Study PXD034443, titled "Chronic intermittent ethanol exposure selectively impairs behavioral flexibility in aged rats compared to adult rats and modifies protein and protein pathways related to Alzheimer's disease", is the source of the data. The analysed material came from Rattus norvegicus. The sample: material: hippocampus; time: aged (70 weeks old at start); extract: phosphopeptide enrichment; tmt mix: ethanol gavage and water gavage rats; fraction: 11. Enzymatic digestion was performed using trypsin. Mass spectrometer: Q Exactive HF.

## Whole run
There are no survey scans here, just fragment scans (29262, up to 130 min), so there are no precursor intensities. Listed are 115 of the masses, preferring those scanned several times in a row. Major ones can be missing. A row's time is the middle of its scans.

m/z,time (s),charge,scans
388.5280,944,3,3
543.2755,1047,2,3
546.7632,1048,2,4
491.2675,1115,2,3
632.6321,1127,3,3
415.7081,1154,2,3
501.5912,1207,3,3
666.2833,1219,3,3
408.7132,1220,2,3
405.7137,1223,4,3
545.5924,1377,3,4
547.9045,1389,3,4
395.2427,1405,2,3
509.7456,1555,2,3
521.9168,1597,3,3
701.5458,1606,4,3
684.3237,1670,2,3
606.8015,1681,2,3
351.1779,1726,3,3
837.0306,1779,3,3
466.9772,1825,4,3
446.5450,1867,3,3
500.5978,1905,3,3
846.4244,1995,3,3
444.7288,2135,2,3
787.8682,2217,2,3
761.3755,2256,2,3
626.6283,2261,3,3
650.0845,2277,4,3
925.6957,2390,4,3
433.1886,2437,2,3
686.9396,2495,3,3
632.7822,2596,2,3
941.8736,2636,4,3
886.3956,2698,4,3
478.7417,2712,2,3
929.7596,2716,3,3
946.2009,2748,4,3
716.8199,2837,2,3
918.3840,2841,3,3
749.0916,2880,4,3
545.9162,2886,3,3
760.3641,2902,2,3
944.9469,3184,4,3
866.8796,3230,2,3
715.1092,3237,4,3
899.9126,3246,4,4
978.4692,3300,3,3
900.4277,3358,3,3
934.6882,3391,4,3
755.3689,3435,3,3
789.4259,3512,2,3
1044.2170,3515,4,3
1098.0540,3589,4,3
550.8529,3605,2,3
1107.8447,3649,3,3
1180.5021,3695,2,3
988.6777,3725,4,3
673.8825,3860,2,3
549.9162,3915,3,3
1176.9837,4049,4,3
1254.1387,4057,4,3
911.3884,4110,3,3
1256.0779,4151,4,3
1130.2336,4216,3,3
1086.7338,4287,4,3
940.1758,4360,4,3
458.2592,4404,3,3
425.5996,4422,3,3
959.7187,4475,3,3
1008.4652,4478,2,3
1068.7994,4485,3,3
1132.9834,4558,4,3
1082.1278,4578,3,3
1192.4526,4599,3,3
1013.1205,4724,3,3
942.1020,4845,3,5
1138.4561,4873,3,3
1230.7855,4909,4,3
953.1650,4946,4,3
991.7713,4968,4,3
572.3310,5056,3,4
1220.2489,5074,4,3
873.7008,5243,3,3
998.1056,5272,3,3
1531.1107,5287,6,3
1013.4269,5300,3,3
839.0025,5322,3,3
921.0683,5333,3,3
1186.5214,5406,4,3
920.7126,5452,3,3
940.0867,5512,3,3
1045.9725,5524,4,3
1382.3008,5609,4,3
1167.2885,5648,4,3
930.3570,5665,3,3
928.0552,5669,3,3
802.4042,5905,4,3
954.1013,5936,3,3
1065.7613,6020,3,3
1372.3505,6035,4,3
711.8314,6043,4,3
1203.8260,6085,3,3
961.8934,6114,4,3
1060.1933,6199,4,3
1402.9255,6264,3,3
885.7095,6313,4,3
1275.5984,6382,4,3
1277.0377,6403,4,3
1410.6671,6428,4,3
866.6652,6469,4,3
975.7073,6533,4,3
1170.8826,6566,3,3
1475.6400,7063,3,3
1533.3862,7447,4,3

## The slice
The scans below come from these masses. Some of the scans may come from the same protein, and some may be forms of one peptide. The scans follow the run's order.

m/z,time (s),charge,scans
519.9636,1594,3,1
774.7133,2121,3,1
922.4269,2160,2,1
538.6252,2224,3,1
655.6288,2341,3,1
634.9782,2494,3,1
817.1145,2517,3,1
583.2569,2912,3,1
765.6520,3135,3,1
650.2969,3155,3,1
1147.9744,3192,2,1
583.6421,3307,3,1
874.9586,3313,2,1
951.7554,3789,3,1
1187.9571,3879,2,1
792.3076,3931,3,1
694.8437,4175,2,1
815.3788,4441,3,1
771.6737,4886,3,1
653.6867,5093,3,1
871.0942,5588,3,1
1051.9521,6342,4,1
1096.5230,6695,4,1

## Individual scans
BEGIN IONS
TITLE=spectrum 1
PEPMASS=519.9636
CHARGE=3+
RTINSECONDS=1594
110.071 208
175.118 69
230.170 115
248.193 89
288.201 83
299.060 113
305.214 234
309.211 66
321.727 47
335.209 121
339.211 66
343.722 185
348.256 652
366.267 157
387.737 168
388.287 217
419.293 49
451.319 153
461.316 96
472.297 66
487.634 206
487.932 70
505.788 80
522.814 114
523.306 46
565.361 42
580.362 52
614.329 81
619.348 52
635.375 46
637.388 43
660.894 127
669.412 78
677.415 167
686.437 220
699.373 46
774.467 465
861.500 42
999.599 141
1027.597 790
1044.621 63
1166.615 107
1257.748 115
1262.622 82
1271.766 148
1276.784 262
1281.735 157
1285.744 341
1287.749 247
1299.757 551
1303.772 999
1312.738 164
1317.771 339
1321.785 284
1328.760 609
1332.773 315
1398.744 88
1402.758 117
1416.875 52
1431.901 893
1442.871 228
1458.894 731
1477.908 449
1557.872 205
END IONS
First choice: [TMTpro]-RRS[Phospho]PPEK[TMTpro]
Confidence in the match: high
Alternative assignments: n/a
Identified fragments: tag ion 305.214; b2(2+) 309.211; y3(2+) 339.211; b3-H3PO4(2+) 343.722; y4(2+) 387.737; y1 451.319; b1 461.316; y2 580.362; y3 677.415; b3-H3PO4 686.437; y4 774.467; parent 1557.872

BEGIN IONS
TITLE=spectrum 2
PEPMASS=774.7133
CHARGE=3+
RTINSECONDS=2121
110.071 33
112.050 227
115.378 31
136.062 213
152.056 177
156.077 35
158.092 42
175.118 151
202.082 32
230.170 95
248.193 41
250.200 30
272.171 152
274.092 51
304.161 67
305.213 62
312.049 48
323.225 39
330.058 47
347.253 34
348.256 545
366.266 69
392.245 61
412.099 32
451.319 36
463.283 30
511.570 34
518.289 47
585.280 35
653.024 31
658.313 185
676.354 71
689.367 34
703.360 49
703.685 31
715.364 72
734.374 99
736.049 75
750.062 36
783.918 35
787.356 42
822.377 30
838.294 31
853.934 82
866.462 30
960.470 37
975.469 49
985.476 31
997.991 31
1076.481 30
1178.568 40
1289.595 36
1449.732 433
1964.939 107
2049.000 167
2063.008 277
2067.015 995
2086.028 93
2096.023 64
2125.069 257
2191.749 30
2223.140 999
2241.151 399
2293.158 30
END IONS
First choice: [TMTpro]-SGS[Phospho]GSGGASAK[TMTpro]EPQEER
Confidence in the match: high
Alternative assignments: n/a
Identified fragments: y1-NH3 158.092; y1 175.118; y2 304.161; tag ion 305.213; b1 392.245; b3-H3PO4 518.289; y5 658.313; y9(2+) 689.367; b12-H3PO4(2+) 783.918; y6 787.356; y14(2+) 853.934

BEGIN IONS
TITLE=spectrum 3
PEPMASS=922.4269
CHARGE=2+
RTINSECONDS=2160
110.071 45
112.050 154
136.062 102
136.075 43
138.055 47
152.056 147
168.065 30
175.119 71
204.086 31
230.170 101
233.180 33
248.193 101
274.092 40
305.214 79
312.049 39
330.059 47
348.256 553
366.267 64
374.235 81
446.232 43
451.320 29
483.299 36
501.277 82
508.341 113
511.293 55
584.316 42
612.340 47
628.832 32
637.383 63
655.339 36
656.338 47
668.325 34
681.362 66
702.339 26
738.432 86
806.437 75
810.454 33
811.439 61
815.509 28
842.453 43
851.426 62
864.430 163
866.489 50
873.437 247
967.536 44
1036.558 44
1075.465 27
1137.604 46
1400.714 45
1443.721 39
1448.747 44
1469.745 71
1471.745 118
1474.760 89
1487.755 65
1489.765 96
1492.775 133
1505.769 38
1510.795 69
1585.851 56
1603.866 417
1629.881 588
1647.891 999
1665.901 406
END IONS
First choice: [TMTpro]-S[Phospho]HTS[Phospho]TQTEGK[TMTpro]
Confidence in the match: high
Alternative assignments: n/a
Identified fragments: immonium H 110.071; tag ion 305.214; y1 451.320; y2 508.341; b2-H3PO4 511.293; b3-H3PO4 612.340; y3 637.383; y4 738.432; y5 866.489; parent-H3PO4(2+) 873.437; y6 967.536; y7-H3PO4 1036.558; y8-H3PO4 1137.604

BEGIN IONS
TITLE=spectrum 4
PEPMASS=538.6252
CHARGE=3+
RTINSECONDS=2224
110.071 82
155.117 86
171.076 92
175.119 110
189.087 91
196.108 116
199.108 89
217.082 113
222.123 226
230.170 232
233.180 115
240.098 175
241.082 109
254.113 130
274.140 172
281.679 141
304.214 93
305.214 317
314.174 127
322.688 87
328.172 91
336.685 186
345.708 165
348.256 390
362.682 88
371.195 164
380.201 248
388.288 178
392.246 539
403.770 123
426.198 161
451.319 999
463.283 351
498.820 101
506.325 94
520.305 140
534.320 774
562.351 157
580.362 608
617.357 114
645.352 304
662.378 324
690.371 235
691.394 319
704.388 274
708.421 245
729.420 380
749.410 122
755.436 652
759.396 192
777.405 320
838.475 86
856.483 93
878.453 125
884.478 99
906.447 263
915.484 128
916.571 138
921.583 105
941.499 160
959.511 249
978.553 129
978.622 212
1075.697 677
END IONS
First choice: [TMTpro]-SQS[Dehydrated]TSEQEK[TMTpro]
Confidence in the match: low
Alternative assignments: [TMTpro]-SQSTS[Dehydrated]EQEK[TMTpro] - very low; [TMTpro]-SQST[Dehydrated]SEQEK[TMTpro] - very low
Identified fragments (top candidate): y2-H2O(2+) 281.679; tag ion 305.214; y3-H2O(2+) 345.708; b1 392.246; y1 451.319; b2 520.305; y2-H2O 562.351; y2 580.362; a4 662.378; b4 690.371; y3-NH3 691.394; y3 708.421; a5 749.410; b5-H2O 759.396; b5 777.405; a6 878.453; b6 906.447

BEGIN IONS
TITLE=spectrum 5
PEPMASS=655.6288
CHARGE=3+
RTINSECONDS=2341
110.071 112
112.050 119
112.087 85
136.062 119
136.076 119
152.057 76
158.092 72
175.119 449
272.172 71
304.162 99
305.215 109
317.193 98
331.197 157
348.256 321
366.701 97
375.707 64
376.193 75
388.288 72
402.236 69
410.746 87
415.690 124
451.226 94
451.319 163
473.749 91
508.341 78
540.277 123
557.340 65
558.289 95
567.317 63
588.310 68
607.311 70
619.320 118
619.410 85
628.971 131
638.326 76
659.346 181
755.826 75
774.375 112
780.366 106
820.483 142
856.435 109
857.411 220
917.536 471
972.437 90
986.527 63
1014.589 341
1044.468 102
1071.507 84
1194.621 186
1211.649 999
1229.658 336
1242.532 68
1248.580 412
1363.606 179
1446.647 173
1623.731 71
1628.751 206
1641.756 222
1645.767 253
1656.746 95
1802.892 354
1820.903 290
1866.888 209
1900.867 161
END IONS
First choice: [TMTpro]-SRS[Phospho]DVDM[Oxidation]DAAAEAAR
Confidence in the match: low
Alternative assignments: [TMTpro]-S[Phospho]RSDVDM[Oxidation]DAAAEAAR - very low
Identified fragments (top candidate): immonium R-NH3 112.087; y1-NH3 158.092; y1 175.119; tag ion 305.215; y3 317.193; b4-H3PO4(2+) 366.701; b4(2+) 415.690; b6-H3PO4(2+) 473.749; y6 588.310; y7 659.346; y8 774.375; y9-CH4SO 857.411; y10-CH4SO 972.437; b6 1044.468; y11-CH4SO 1071.507; b8-CH4SO 1242.532

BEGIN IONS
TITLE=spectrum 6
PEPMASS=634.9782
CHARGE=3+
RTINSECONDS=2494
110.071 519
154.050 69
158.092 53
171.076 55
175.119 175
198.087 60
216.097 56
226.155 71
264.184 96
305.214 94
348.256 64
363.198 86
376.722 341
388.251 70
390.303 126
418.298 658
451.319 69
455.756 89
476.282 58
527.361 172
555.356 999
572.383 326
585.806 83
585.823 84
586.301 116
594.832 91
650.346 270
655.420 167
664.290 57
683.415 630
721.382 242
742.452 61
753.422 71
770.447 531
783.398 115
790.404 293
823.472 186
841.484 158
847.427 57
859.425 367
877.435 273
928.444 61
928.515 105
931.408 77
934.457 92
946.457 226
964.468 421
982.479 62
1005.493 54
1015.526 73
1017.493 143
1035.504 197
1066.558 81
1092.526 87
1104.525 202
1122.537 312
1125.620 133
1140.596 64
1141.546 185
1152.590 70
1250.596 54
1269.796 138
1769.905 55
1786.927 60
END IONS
First choice: [TMTpro]-LHQSASSS[Phospho]ASSLSTR
Confidence in the match: high
Alternative assignments: n/a
Identified fragments: immonium H 110.071; y1-NH3 158.092; y1 175.119; internal-QS-H2O 198.087; internal-QS 216.097; tag ion 305.214; y3 363.198; b4-H2O(2+) 376.722; a1 390.303; b1 418.298; b6-H2O(2+) 455.756; y4 476.282; a2 527.361; b2 555.356; y6 650.346; a3 655.420; b3 683.415; y7 721.382; a4 742.452; b4-NH3 753.422; b4 770.447; y8-H3PO4 790.404; b5-H2O 823.472; b5 841.484; y9-H3PO4 877.435; b6 928.515; y10-H3PO4 964.468; y11-H3PO4 1035.504; y12-H3PO4 1122.537; y13-H3PO4 1250.596

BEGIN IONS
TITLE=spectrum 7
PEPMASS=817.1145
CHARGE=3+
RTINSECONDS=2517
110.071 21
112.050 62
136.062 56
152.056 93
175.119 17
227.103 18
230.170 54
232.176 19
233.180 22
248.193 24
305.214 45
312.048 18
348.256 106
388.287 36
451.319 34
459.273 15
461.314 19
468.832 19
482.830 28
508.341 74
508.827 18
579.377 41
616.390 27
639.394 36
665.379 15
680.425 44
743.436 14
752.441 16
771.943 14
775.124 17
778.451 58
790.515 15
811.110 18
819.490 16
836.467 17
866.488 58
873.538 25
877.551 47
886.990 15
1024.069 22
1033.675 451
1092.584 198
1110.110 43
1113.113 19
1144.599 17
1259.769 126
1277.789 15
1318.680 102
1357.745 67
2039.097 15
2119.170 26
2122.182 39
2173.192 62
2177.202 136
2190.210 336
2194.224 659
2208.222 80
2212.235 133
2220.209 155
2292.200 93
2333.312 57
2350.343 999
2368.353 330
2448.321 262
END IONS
First choice: [TMTpro]-RK[TMTpro]AS[Phospho]PEPEGETAGK[TMTpro]
Confidence in the match: very high
Alternative assignments: n/a
Identified fragments: tag ion 305.214; y1 451.319; b1 461.314; b3(2+) 482.830; y2 508.341; y3 579.377; y4 680.425; b8-H3PO4(2+) 743.436; b9-H3PO4(2+) 771.943; parent-H2O(3+) 811.110; b10-H3PO4(2+) 836.467; y6 866.488; b11-H3PO4(2+) 886.990; b4-H3PO4 1033.675; y8 1092.584; b6-H3PO4 1259.769; y10 1318.680; b6 1357.745

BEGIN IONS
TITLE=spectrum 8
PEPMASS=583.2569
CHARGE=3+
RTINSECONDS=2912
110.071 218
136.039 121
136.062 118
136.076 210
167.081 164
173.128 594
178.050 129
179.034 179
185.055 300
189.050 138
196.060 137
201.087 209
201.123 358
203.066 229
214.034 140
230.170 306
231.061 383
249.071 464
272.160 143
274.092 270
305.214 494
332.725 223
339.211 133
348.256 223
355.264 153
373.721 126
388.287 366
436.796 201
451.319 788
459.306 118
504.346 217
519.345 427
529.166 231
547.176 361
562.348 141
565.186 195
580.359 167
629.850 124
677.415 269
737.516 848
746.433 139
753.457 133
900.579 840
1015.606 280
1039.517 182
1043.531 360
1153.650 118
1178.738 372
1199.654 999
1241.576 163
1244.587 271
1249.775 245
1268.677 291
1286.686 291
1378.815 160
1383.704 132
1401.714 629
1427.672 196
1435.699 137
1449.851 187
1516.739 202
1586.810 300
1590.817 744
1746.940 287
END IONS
First choice: [TMTpro]-K[TMTpro]YDS[Phospho]DSDDD
Confidence in the match: high
Alternative assignments: [TMTpro]-K[TMTpro]YDSDS[Phospho]DDD - very low
Identified fragments (top candidate): immonium Y 136.076; y2-H2O 231.061; y2 249.071; tag ion 305.214; b1 737.516; b2 900.579; b3 1015.606; b5-H3PO4 1199.654; b6-H3PO4 1286.686; b7-H3PO4 1401.714; b8-H3PO4 1516.739

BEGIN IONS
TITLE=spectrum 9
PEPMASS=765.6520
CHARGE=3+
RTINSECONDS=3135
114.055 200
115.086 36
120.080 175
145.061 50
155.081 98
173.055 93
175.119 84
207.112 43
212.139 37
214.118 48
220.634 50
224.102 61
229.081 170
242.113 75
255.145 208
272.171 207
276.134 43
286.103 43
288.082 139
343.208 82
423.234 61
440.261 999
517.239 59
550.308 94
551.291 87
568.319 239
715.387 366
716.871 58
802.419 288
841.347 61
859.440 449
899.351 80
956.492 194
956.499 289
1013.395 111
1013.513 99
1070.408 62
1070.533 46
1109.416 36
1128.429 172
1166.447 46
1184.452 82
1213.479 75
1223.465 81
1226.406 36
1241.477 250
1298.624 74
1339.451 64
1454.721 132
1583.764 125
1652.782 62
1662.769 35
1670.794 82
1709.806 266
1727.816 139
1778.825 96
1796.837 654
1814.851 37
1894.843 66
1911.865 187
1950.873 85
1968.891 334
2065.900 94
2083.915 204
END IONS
First choice: [Acetyl]-ADGDS[Phospho]GSERGGGGGGPGSFQPAPR
Confidence in the match: low
Alternative assignments: [Acetyl]-ADGDSGS[Phospho]ERGGGGGGPGSFQPAPR - low
Identified fragments (top candidate): b1 114.055; immonium F 120.080; internal-GS 145.061; internal-GP 155.081; internal-DG 173.055; y1 175.119; y4(2+) 220.634; internal-PGS-H2O 224.102; b2 229.081; internal-PGS 242.113; y2-NH3 255.145; y2 272.171; internal-FQ 276.134; b3 286.103; internal-DGD 288.082; y3 343.208; y4-NH3 423.234; y4 440.261; internal-PGSFQ 517.239; y5-NH3 551.291; y5 568.319; y6 715.387; y7 802.419; y8 859.440; b9-H3PO4 899.351; y9 956.492; b11-H3PO4 1013.395; y10 1013.513; b12-H3PO4 1070.408; y11 1070.533; b14-H3PO4 1184.452; b15-H3PO4 1241.477; y15 1298.624; b15 1339.451; y16 1454.721; y17 1583.764; y18-H2O 1652.782; y18 1670.794; y19-H2O 1709.806; y19 1727.816; y20-H3PO4 1796.837; y21-H3PO4 1911.865; y22-H3PO4 1968.891; y23-H3PO4 2083.915

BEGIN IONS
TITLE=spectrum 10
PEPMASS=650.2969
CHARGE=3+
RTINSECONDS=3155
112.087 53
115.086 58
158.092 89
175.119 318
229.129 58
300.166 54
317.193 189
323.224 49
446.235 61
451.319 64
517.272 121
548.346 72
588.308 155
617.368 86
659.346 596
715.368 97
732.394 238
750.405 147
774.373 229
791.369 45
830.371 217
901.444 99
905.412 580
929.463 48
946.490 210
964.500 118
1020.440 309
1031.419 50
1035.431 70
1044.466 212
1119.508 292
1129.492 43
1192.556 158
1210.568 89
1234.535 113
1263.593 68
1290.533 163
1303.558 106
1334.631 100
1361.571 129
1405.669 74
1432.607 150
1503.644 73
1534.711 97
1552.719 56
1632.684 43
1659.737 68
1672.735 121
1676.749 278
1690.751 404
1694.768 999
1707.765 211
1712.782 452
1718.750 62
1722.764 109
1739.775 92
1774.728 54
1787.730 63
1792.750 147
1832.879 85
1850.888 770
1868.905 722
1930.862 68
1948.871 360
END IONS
First choice: [TMTpro]-SRS[Phospho]DVDMDAAAEAAR
Confidence in the match: very high
Alternative assignments: n/a
Identified fragments: immonium R-NH3 112.087; y1-NH3 158.092; y1 175.119; y2-NH3 229.129; y3-NH3 300.166; y3 317.193; y4 446.235; y5 517.272; b2 548.346; y6 588.308; b3-H3PO4 617.368; y7 659.346; b4-H3PO4 732.394; y8 774.373; b4 830.371; y9 905.412; b6-H3PO4 946.490; y10 1020.440; b6 1044.466; y11 1119.508; b8-H3PO4 1192.556; y12 1234.535; b9-H3PO4 1263.593; b8 1290.533; y13-H3PO4 1303.558; b10-H3PO4 1334.631; b9 1361.571; b11-H3PO4 1405.669; b10 1432.607; b11 1503.644; b12-H3PO4 1534.711; b12 1632.684; parent 1948.871

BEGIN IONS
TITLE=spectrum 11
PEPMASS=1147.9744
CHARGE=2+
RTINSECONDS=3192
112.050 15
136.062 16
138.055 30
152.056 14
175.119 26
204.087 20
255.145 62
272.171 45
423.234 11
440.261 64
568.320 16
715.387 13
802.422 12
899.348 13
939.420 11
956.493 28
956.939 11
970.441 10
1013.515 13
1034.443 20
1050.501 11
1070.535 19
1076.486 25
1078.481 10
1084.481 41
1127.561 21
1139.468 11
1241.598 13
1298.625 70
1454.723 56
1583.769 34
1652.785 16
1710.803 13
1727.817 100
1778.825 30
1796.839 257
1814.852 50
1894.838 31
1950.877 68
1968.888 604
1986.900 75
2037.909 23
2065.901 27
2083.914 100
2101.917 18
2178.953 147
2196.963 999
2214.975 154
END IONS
First choice: [Acetyl]-ADGDS[Phospho]GSERGGGGGGPGSFQPAPR
Confidence in the match: high
Alternative assignments: [Acetyl]-ADGDSGS[Phospho]ERGGGGGGPGSFQPAPR - very low
Identified fragments (top candidate): y1 175.119; y2-NH3 255.145; y2 272.171; y4-NH3 423.234; y4 440.261; y5 568.320; y6 715.387; y7 802.422; b9-H3PO4 899.348; y9 956.493; y10 1013.515; y11 1070.535; y12 1127.561; parent-NH3(2+) 1139.468; y14 1241.598; y15 1298.625; y16 1454.723; y17 1583.769; y18-H2O 1652.785; y19-NH3 1710.803; y19 1727.817; y20-H3PO4 1796.839; y22-H3PO4 1968.888; y23-H3PO4 2083.914

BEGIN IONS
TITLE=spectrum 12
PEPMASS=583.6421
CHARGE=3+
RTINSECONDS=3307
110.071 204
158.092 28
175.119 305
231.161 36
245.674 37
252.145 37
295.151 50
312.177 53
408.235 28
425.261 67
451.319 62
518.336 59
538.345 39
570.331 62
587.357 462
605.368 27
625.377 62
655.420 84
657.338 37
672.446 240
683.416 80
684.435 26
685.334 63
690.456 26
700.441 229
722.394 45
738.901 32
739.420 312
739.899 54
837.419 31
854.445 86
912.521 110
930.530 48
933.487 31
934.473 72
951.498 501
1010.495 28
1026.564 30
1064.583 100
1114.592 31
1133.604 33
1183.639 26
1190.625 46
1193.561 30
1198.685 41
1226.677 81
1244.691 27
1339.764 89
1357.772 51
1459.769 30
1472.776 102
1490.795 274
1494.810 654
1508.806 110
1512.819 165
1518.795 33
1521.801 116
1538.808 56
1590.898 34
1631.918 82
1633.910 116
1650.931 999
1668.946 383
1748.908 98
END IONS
First choice: [TMTpro]-RGS[Phospho]LPDNSILHR
Confidence in the match: very high
Alternative assignments: n/a
Identified fragments: immonium H 110.071; y1-NH3 158.092; y1 175.119; b1(2+) 231.161; y2-NH3 295.151; y2 312.177; y3-NH3 408.235; y3 425.261; b2 518.336; y4 538.345; b3-H3PO4 587.357; y5 625.377; a3 657.338; b3 685.334; b4-H3PO4 700.441; y6-NH3 722.394; y6 739.420; y7-NH3 837.419; y7 854.445; b6-H3PO4 912.521; y8-H2O 933.487; y8-NH3 934.473; y8 951.498; b6 1010.495; b7-H3PO4 1026.564; y9 1064.583; y10-H3PO4 1133.604; y11-H3PO4 1190.625; b8-H2O 1193.561; b9-H3PO4 1226.677; b10-H3PO4 1339.764; parent 1748.908

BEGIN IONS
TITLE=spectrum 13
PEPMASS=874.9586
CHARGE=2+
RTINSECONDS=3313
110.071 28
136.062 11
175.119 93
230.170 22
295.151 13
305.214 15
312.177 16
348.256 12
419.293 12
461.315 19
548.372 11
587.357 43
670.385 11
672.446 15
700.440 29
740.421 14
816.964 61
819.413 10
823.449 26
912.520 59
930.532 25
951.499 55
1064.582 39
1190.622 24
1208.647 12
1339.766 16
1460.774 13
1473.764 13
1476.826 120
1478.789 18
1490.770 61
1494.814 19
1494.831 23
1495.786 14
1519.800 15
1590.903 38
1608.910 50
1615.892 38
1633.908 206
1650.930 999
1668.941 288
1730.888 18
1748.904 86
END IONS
Same neutral mass as scan 12, at another charge and at about the same time. Recurring here: scan 12's y1, y2, y8 and y9.
First choice: [TMTpro]-RGS[Phospho]LPDNSILHR
Confidence in the match: very high
Alternative assignments: n/a
Identified fragments: immonium H 110.071; y1 175.119; y2-NH3 295.151; tag ion 305.214; y2 312.177; b1 461.315; b3-H3PO4 587.357; b10-H3PO4(2+) 670.385; b4-H3PO4 700.440; b6-H3PO4 912.520; y8 951.499; y9 1064.582; y11-H3PO4 1190.622; b10-H3PO4 1339.766; b11-H3PO4 1476.826; parent 1748.904

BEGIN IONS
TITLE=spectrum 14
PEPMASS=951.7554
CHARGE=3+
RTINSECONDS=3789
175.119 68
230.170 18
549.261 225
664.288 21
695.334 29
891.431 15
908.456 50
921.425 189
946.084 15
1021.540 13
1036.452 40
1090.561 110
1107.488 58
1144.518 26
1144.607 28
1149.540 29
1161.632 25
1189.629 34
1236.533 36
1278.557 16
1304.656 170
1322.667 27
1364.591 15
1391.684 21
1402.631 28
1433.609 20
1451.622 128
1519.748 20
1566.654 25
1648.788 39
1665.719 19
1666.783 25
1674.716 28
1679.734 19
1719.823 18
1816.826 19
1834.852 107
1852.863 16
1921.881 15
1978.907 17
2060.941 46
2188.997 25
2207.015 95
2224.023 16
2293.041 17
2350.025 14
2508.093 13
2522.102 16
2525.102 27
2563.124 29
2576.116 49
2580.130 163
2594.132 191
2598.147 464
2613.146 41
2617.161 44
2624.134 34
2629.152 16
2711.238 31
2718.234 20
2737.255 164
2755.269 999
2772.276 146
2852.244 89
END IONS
First choice: [TMTpro]-TC[Carbamidomethyl]EGRLS[Phospho]VDSQEADSGLDSGTER
Confidence in the match: very high
Alternative assignments: n/a
Identified fragments: y1 175.119; y5 549.261; y6 664.288; b3 695.334; b5-NH3 891.431; b5 908.456; y9 921.425; parent-NH3(3+) 946.084; b6 1021.540; y10 1036.452; b7-H3PO4 1090.561; y11 1107.488; b8-H3PO4 1189.629; y12 1236.533; b9-H3PO4 1304.656; y13 1364.591; b10-H3PO4 1391.684; b9 1402.631; y14-H2O 1433.609; y14 1451.622; b11-H3PO4 1519.748; y15 1566.654; b12-H3PO4 1648.788; y16 1665.719; b13-H3PO4 1719.823; b14-H3PO4 1834.852; b15-H3PO4 1921.881; b16-H3PO4 1978.907; y20-H3PO4 2060.941; b18-H3PO4 2207.015; y22-H3PO4 2350.025

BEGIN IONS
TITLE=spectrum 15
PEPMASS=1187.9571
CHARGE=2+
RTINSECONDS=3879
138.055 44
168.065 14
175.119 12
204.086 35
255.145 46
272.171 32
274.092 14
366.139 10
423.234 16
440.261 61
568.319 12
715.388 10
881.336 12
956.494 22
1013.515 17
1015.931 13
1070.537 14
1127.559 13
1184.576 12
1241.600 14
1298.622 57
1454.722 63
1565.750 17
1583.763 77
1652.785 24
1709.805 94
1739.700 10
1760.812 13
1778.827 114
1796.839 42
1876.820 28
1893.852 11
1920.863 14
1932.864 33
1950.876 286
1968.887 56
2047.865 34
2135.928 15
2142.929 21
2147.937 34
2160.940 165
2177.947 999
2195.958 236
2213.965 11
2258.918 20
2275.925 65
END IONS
Compared with scan 11, this peptide measures about 79.97 Da heavier. The peaks in common include that scan's y9, y10, y11, y12, y14, y15, y16 and y17.
First choice: [Acetyl]-ADGDS[Phospho]GS[Phospho]ERGGGGGGPGSFQPAPR
Confidence in the match: very high
Alternative assignments: n/a
Identified fragments: y1 175.119; y2-NH3 255.145; y2 272.171; y4-NH3 423.234; y4 440.261; y5 568.319; y6 715.388; y9 956.494; y10 1013.515; y11 1070.537; y12 1127.559; y13 1184.576; y14 1241.600; y15 1298.622; y16 1454.722; y17-H2O 1565.750; y17 1583.763; y18-H3PO4 1652.785; y19-H3PO4 1709.805; y20-H3PO4 1876.820

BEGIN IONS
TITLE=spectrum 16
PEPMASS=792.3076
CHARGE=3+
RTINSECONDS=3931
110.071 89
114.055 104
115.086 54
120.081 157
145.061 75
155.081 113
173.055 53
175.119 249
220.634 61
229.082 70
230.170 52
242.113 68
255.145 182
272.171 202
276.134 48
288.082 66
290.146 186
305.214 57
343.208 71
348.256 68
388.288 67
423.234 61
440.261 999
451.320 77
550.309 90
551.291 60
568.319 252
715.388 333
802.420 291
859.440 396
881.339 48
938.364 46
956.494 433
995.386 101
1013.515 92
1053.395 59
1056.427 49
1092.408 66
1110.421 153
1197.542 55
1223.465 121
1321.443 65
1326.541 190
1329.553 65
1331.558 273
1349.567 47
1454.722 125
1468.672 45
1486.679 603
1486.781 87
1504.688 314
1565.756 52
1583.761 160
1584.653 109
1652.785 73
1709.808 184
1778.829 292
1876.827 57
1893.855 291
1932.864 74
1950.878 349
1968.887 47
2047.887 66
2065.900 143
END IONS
The same neutral mass as scan 15, in a different charge state. The peaks in common include that scan's y2, y4, y5, y6, y9, y10, y16 and y17.
First choice: [Acetyl]-ADGDS[Phospho]GS[Phospho]ERGGGGGGPGSFQPAPR
Confidence in the match: very high
Alternative assignments: n/a
Identified fragments: b1 114.055; immonium F 120.081; internal-GS 145.061; internal-GP 155.081; internal-DG 173.055; y1 175.119; y4(2+) 220.634; b2 229.082; internal-PGS 242.113; y2-NH3 255.145; y2 272.171; internal-FQ 276.134; internal-DGD 288.082; y3 343.208; y4-NH3 423.234; y4 440.261; y5-NH3 551.291; y5 568.319; y6 715.388; y7 802.420; y8 859.440; y9 956.494; y10 1013.515; b15-H3PO4 1321.443; y16 1454.722; y17-H2O 1565.756; y17 1583.761; y18-H3PO4 1652.785; y19-H3PO4 1709.808

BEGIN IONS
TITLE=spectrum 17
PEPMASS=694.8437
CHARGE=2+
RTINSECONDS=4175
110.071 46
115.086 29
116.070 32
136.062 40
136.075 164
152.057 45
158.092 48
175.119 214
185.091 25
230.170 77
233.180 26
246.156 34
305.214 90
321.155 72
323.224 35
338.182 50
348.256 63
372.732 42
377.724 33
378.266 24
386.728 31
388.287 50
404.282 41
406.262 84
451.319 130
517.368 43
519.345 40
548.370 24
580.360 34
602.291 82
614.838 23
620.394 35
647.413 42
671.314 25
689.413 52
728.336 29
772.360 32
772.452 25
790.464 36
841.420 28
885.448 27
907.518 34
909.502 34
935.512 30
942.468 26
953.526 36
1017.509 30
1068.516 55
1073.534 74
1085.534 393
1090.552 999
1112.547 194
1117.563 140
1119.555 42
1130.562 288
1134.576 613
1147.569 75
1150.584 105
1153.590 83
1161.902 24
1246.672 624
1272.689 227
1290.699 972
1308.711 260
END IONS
First choice: [TMTpro]-TITS[Phospho]TYYR
Confidence in the match: high
Alternative assignments: n/a
Identified fragments: immonium Y 136.075; y1-NH3 158.092; y1 175.119; tag ion 305.214; y2-NH3 321.155; y2 338.182; a1 378.266; b1 406.262; b2 519.345; y4 602.291; b3 620.394; y5-H3PO4 671.314; b4-H3PO4 689.413; y6-H3PO4 772.360; b5-H3PO4 790.464; y7-H3PO4 885.448; b6-H3PO4 953.526

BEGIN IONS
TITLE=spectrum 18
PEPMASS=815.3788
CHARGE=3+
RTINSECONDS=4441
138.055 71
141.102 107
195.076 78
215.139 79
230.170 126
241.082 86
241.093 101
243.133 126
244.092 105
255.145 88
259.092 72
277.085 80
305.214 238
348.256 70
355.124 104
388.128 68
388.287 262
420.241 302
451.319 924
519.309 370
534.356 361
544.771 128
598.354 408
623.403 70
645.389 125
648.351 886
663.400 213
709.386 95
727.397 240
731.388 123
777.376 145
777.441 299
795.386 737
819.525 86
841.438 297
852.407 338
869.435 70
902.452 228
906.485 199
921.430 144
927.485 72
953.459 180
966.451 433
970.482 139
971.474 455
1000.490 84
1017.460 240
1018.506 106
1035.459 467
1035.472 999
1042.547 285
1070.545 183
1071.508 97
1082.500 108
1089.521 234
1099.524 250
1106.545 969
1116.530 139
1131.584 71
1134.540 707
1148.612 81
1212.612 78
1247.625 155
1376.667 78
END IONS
First choice: [TMTpro]-DVEM[Oxidation]GNS[Phospho]VIEENEM[Oxidation]K[TMTpro]
Confidence in the match: very high
Alternative assignments: n/a
Identified fragments: internal-IE-CO 215.139; internal-EE-H2O 241.082; internal-IE 243.133; internal-EN 244.092; internal-EE 259.092; internal-EM[Oxidation] 277.085; tag ion 305.214; b1 420.241; y1 451.319; b2 519.309; y2-CH4SO 534.356; y2 598.354; b3 648.351; y3-CH4SO 663.400; y3-H2O 709.386; y3 727.397; b4-CH4SO 731.388; b4-H2O 777.376; y4-CH4SO 777.441; b4 795.386; y4 841.438; b5 852.407; b6-CH4SO 902.452; y5-CH4SO 906.485; y5-NH3 953.459; b6 966.451; y5 970.482; b7-H3PO4 1035.472; y6-NH3 1082.500; y6 1099.524; b8-H3PO4 1134.540; y7-CH4SO 1148.612; y7 1212.612; b9-H3PO4 1247.625; b10-H3PO4 1376.667

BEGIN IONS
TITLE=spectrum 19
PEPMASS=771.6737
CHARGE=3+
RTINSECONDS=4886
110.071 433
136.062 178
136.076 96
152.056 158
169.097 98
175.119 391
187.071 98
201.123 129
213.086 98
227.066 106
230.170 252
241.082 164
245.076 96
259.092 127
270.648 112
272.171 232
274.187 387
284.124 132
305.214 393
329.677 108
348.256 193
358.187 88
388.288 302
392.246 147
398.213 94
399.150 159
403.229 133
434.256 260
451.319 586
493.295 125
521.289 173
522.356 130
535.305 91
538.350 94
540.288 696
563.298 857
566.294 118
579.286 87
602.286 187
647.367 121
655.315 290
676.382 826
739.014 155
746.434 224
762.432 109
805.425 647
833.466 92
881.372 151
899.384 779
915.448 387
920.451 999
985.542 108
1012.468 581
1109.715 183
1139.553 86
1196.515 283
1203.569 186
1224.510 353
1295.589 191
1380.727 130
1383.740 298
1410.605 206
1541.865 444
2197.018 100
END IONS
First choice: [TMTpro]-EELEDVS[Phospho]DLEDDHEVR
Confidence in the match: very high
Alternative assignments: n/a
Identified fragments: immonium H 110.071; y1 175.119; internal-ED-H2O 227.066; internal-ED 245.076; y4(2+) 270.648; y2 274.187; tag ion 305.214; y3 403.229; b1 434.256; a2 535.305; y4 540.288; b2 563.298; y5 655.315; b3 676.382; parent-H3PO4(3+) 739.014; b4 805.425; y7-H2O 881.372; y7 899.384; b5 920.451; y8 1012.468; y10-H3PO4 1196.515; b8-H3PO4 1203.569; y11-H3PO4 1295.589; y12-H3PO4 1410.605

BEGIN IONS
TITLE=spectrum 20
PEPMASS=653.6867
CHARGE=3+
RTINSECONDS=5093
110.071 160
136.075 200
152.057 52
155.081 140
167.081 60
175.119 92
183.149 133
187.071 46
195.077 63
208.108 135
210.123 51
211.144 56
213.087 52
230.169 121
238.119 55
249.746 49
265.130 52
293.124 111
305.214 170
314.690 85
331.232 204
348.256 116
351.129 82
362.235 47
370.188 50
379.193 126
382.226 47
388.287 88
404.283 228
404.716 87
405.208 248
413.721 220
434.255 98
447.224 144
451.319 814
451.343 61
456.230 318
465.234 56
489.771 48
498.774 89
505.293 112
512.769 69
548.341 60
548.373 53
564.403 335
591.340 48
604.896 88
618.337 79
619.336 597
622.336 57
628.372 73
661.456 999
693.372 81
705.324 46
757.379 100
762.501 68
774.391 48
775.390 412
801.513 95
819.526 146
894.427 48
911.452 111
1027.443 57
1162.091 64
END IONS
First choice: [TMTpro]-EANSS[Phospho]PGLGTPLK[TMTpro]
Confidence in the match: moderate
Alternative assignments: [TMTpro]-EANS[Phospho]SPGLGTPLK[TMTpro] - very low
Identified fragments (top candidate): internal-PG 155.081; internal-PL-CO 183.149; internal-PL 211.144; tag ion 305.214; y3(2+) 331.232; b1 434.255; y1 451.319; b2 505.293; y2 564.403; a3 591.340; y9-H2O(2+) 618.337; b3 619.336; y3 661.456; y4 762.501; b5-H3PO4 775.390; y5-H2O 801.513; y5 819.526; b7 1027.443

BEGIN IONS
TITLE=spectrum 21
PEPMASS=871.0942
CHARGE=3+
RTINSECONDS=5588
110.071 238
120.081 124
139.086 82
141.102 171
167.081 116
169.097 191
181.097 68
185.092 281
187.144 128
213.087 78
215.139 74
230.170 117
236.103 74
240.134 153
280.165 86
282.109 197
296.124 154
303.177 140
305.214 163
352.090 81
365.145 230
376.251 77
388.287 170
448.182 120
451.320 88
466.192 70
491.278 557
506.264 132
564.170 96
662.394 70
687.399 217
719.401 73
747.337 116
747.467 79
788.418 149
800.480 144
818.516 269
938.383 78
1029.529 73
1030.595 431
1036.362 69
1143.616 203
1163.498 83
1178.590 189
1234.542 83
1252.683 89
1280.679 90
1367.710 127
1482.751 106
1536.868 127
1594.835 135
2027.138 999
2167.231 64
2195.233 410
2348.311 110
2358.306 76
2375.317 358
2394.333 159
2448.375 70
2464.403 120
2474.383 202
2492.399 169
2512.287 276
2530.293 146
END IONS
First choice: [TMTpro]-S[Phospho]DSC[Carbamidomethyl]SDFTAILPDK[TMTpro]PNR
Confidence in the match: very low
Alternative assignments: [TMTpro]-SDSC[Carbamidomethyl]S[Phospho]DFTAILPDK[TMTpro]PNR - very low; [TMTpro]-SDS[Phospho]C[Carbamidomethyl]SDFTAILPDK[TMTpro]PNR - very low
Identified fragments (top candidate): immonium F 120.081; tag ion 305.214; y4 818.516; b6-H3PO4 938.383; y6 1030.595; b6 1036.362

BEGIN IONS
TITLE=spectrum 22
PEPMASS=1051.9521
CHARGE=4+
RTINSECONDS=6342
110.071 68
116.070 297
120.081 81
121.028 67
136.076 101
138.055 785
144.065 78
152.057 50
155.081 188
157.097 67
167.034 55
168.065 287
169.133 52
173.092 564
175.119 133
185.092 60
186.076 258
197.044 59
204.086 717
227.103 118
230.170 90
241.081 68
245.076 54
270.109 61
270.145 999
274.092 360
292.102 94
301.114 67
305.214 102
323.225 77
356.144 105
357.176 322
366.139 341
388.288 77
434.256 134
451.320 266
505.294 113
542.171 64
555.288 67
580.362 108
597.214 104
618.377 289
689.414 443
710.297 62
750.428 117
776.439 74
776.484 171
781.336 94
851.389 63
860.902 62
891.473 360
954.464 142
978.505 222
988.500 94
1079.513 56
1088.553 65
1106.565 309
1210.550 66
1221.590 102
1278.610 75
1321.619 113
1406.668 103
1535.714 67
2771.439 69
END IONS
First choice: [TMTpro]-EALASDSQN[Deamidated]GQEQGS[Phospho]C[Carbamidomethyl]PEEGSDIALEDSATDTAVSPGP
Confidence in the match: high
Alternative assignments: n/a
Identified fragments: y1 116.070; y2-H2O 155.081; internal-SP-CO 157.097; y2 173.092; internal-SP 185.092; internal-PE 227.103; internal-ED 245.076; y3 270.145; internal-QN[Deamidated]G 301.114; tag ion 305.214; internal-PEE 356.144; y4 357.176; b1 434.256; b2 505.294; b3 618.377; b4 689.414; b5 776.439; b6 891.473; b7 978.505; b8-H2O 1088.553; b8 1106.565; b9 1221.590; b10 1278.610; b11 1406.668; b12 1535.714

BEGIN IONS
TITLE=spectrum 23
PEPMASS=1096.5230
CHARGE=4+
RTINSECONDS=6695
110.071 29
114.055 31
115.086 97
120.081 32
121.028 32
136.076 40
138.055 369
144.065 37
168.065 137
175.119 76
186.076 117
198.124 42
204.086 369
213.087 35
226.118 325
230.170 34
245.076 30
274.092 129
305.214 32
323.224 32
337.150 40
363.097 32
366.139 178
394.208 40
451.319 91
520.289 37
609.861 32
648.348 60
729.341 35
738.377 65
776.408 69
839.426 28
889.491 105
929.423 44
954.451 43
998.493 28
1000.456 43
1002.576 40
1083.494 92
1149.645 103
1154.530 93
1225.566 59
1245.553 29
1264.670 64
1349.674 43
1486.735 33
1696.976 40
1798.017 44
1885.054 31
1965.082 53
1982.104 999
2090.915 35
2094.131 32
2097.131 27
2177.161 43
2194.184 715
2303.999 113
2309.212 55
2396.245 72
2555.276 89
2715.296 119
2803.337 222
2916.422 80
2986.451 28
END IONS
First choice: [Acetyl]-AEPQPASSGLTDEAALSC[Carbamidomethyl]C[Carbamidomethyl]SDPDPSTK[TMTpro]DFLLQQTMLR
Confidence in the match: very high
Alternative assignments: n/a
Identified fragments: b1 114.055; immonium F 120.081; y1 175.119; internal-PQ-CO 198.124; internal-DP 213.087; internal-PQ 226.118; internal-DE 245.076; tag ion 305.214; internal-C[Carbamidomethyl]SD 363.097; internal-PQPA 394.208; y4 520.289; y5 648.348; y6 776.408; y7 889.491; y8 1002.576; y9 1149.645; y10 1264.670; y11 1696.976; y12 1798.017; y13 1885.054; y14-NH3 1965.082; y14 1982.104; y15 2097.131; y16-NH3 2177.161; y16 2194.184; y17 2309.212; y18 2396.245; y21 2803.337; y22 2916.422

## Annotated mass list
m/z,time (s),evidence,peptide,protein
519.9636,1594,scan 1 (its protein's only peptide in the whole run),[TMTpro]-RRS[Phospho]PPEK[TMTpro],Txlng (rests on one peptide)
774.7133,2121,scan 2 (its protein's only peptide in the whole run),[TMTpro]-SGS[Phospho]GSGGASAK[TMTpro]EPQEER,Wnk1 (rests on one peptide)
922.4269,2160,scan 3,[TMTpro]-S[Phospho]HTS[Phospho]TQTEGK[TMTpro],Ctnna3
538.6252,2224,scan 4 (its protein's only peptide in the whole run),[TMTpro]-SQS[Dehydrated]TSEQEK[TMTpro] (site uncertain),Bcr (rests on one peptide)
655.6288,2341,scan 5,[TMTpro]-SRS[Phospho]DVDM[Oxidation]DAAAEAAR (site uncertain),a variant or close relative of Arhgef11
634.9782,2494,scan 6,[TMTpro]-LHQSASSS[Phospho]ASSLSTR,Arhgef11
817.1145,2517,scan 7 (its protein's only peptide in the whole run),[TMTpro]-RK[TMTpro]AS[Phospho]PEPEGETAGK[TMTpro],Irf2bp1 (rests on one peptide)
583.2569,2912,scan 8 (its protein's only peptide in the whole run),[TMTpro]-K[TMTpro]YDS[Phospho]DSDDD (site uncertain),Txndc9 (rests on one peptide)
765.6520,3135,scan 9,[Acetyl]-ADGDS[Phospho]GSERGGGGGGPGSFQPAPR (site uncertain),Purine rich element binding protein B (A0A8I5ZNK4)
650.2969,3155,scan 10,[TMTpro]-SRS[Phospho]DVDMDAAAEAAR,a variant or close relative of Arhgef11
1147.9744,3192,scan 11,[Acetyl]-ADGDS[Phospho]GSERGGGGGGPGSFQPAPR (site uncertain),Purine rich element binding protein B (A0A8I5ZNK4)
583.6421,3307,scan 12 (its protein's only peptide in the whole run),[TMTpro]-RGS[Phospho]LPDNSILHR,Sorbs2 (rests on one peptide)
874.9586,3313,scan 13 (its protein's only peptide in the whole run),[TMTpro]-RGS[Phospho]LPDNSILHR,Sorbs2 (rests on one peptide)
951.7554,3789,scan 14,[TMTpro]-TC[Carbamidomethyl]EGRLS[Phospho]VDSQEADSGLDSGTER,Arhgef11
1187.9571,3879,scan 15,[Acetyl]-ADGDS[Phospho]GS[Phospho]ERGGGGGGPGSFQPAPR,Purine rich element binding protein B (A0A8I5ZNK4)
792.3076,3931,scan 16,[Acetyl]-ADGDS[Phospho]GS[Phospho]ERGGGGGGPGSFQPAPR,Purine rich element binding protein B (A0A8I5ZNK4)
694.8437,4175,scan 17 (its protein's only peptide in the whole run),[TMTpro]-TITS[Phospho]TYYR,Rab35 (rests on one peptide)
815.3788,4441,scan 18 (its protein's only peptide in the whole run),[TMTpro]-DVEM[Oxidation]GNS[Phospho]VIEENEM[Oxidation]K[TMTpro],Slc1a3 (rests on one peptide)
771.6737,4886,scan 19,[TMTpro]-EELEDVS[Phospho]DLEDDHEVR,Ctnna3
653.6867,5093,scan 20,[TMTpro]-EANSS[Phospho]PGLGTPLK[TMTpro] (site uncertain),Pdzd2
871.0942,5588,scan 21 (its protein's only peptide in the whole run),[TMTpro]-S[Phospho]DSC[Carbamidomethyl]SDFTAILPDK[TMTpro]PNR (only a guess),"Rgs8, if the peptide is right (rests on one peptide)"
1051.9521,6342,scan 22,[TMTpro]-EALASDSQN[Deamidated]GQEQGS[Phospho]C[Carbamidomethyl]PEEGSDIALEDSATDTAVSPGP,Arhgef11
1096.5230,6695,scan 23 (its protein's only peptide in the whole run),[Acetyl]-AEPQPASSGLTDEAALSC[Carbamidomethyl]C[Carbamidomethyl]SDPDPSTK[TMTpro]DFLLQQTMLR,Glo1 (rests on one peptide)

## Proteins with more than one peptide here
- Scans 3 and 19: 2 peptides of Catenin alpha 3 (Ctnna3, A0A0G2JX81). These scans cover residues 650-675 of its 914 residues.
- Scans 5, 6, 10, 14 and 22: 4 peptides of Rho guanine nucleotide exchange factor 11 (Arhgef11, Q9ES67) or of its close relatives.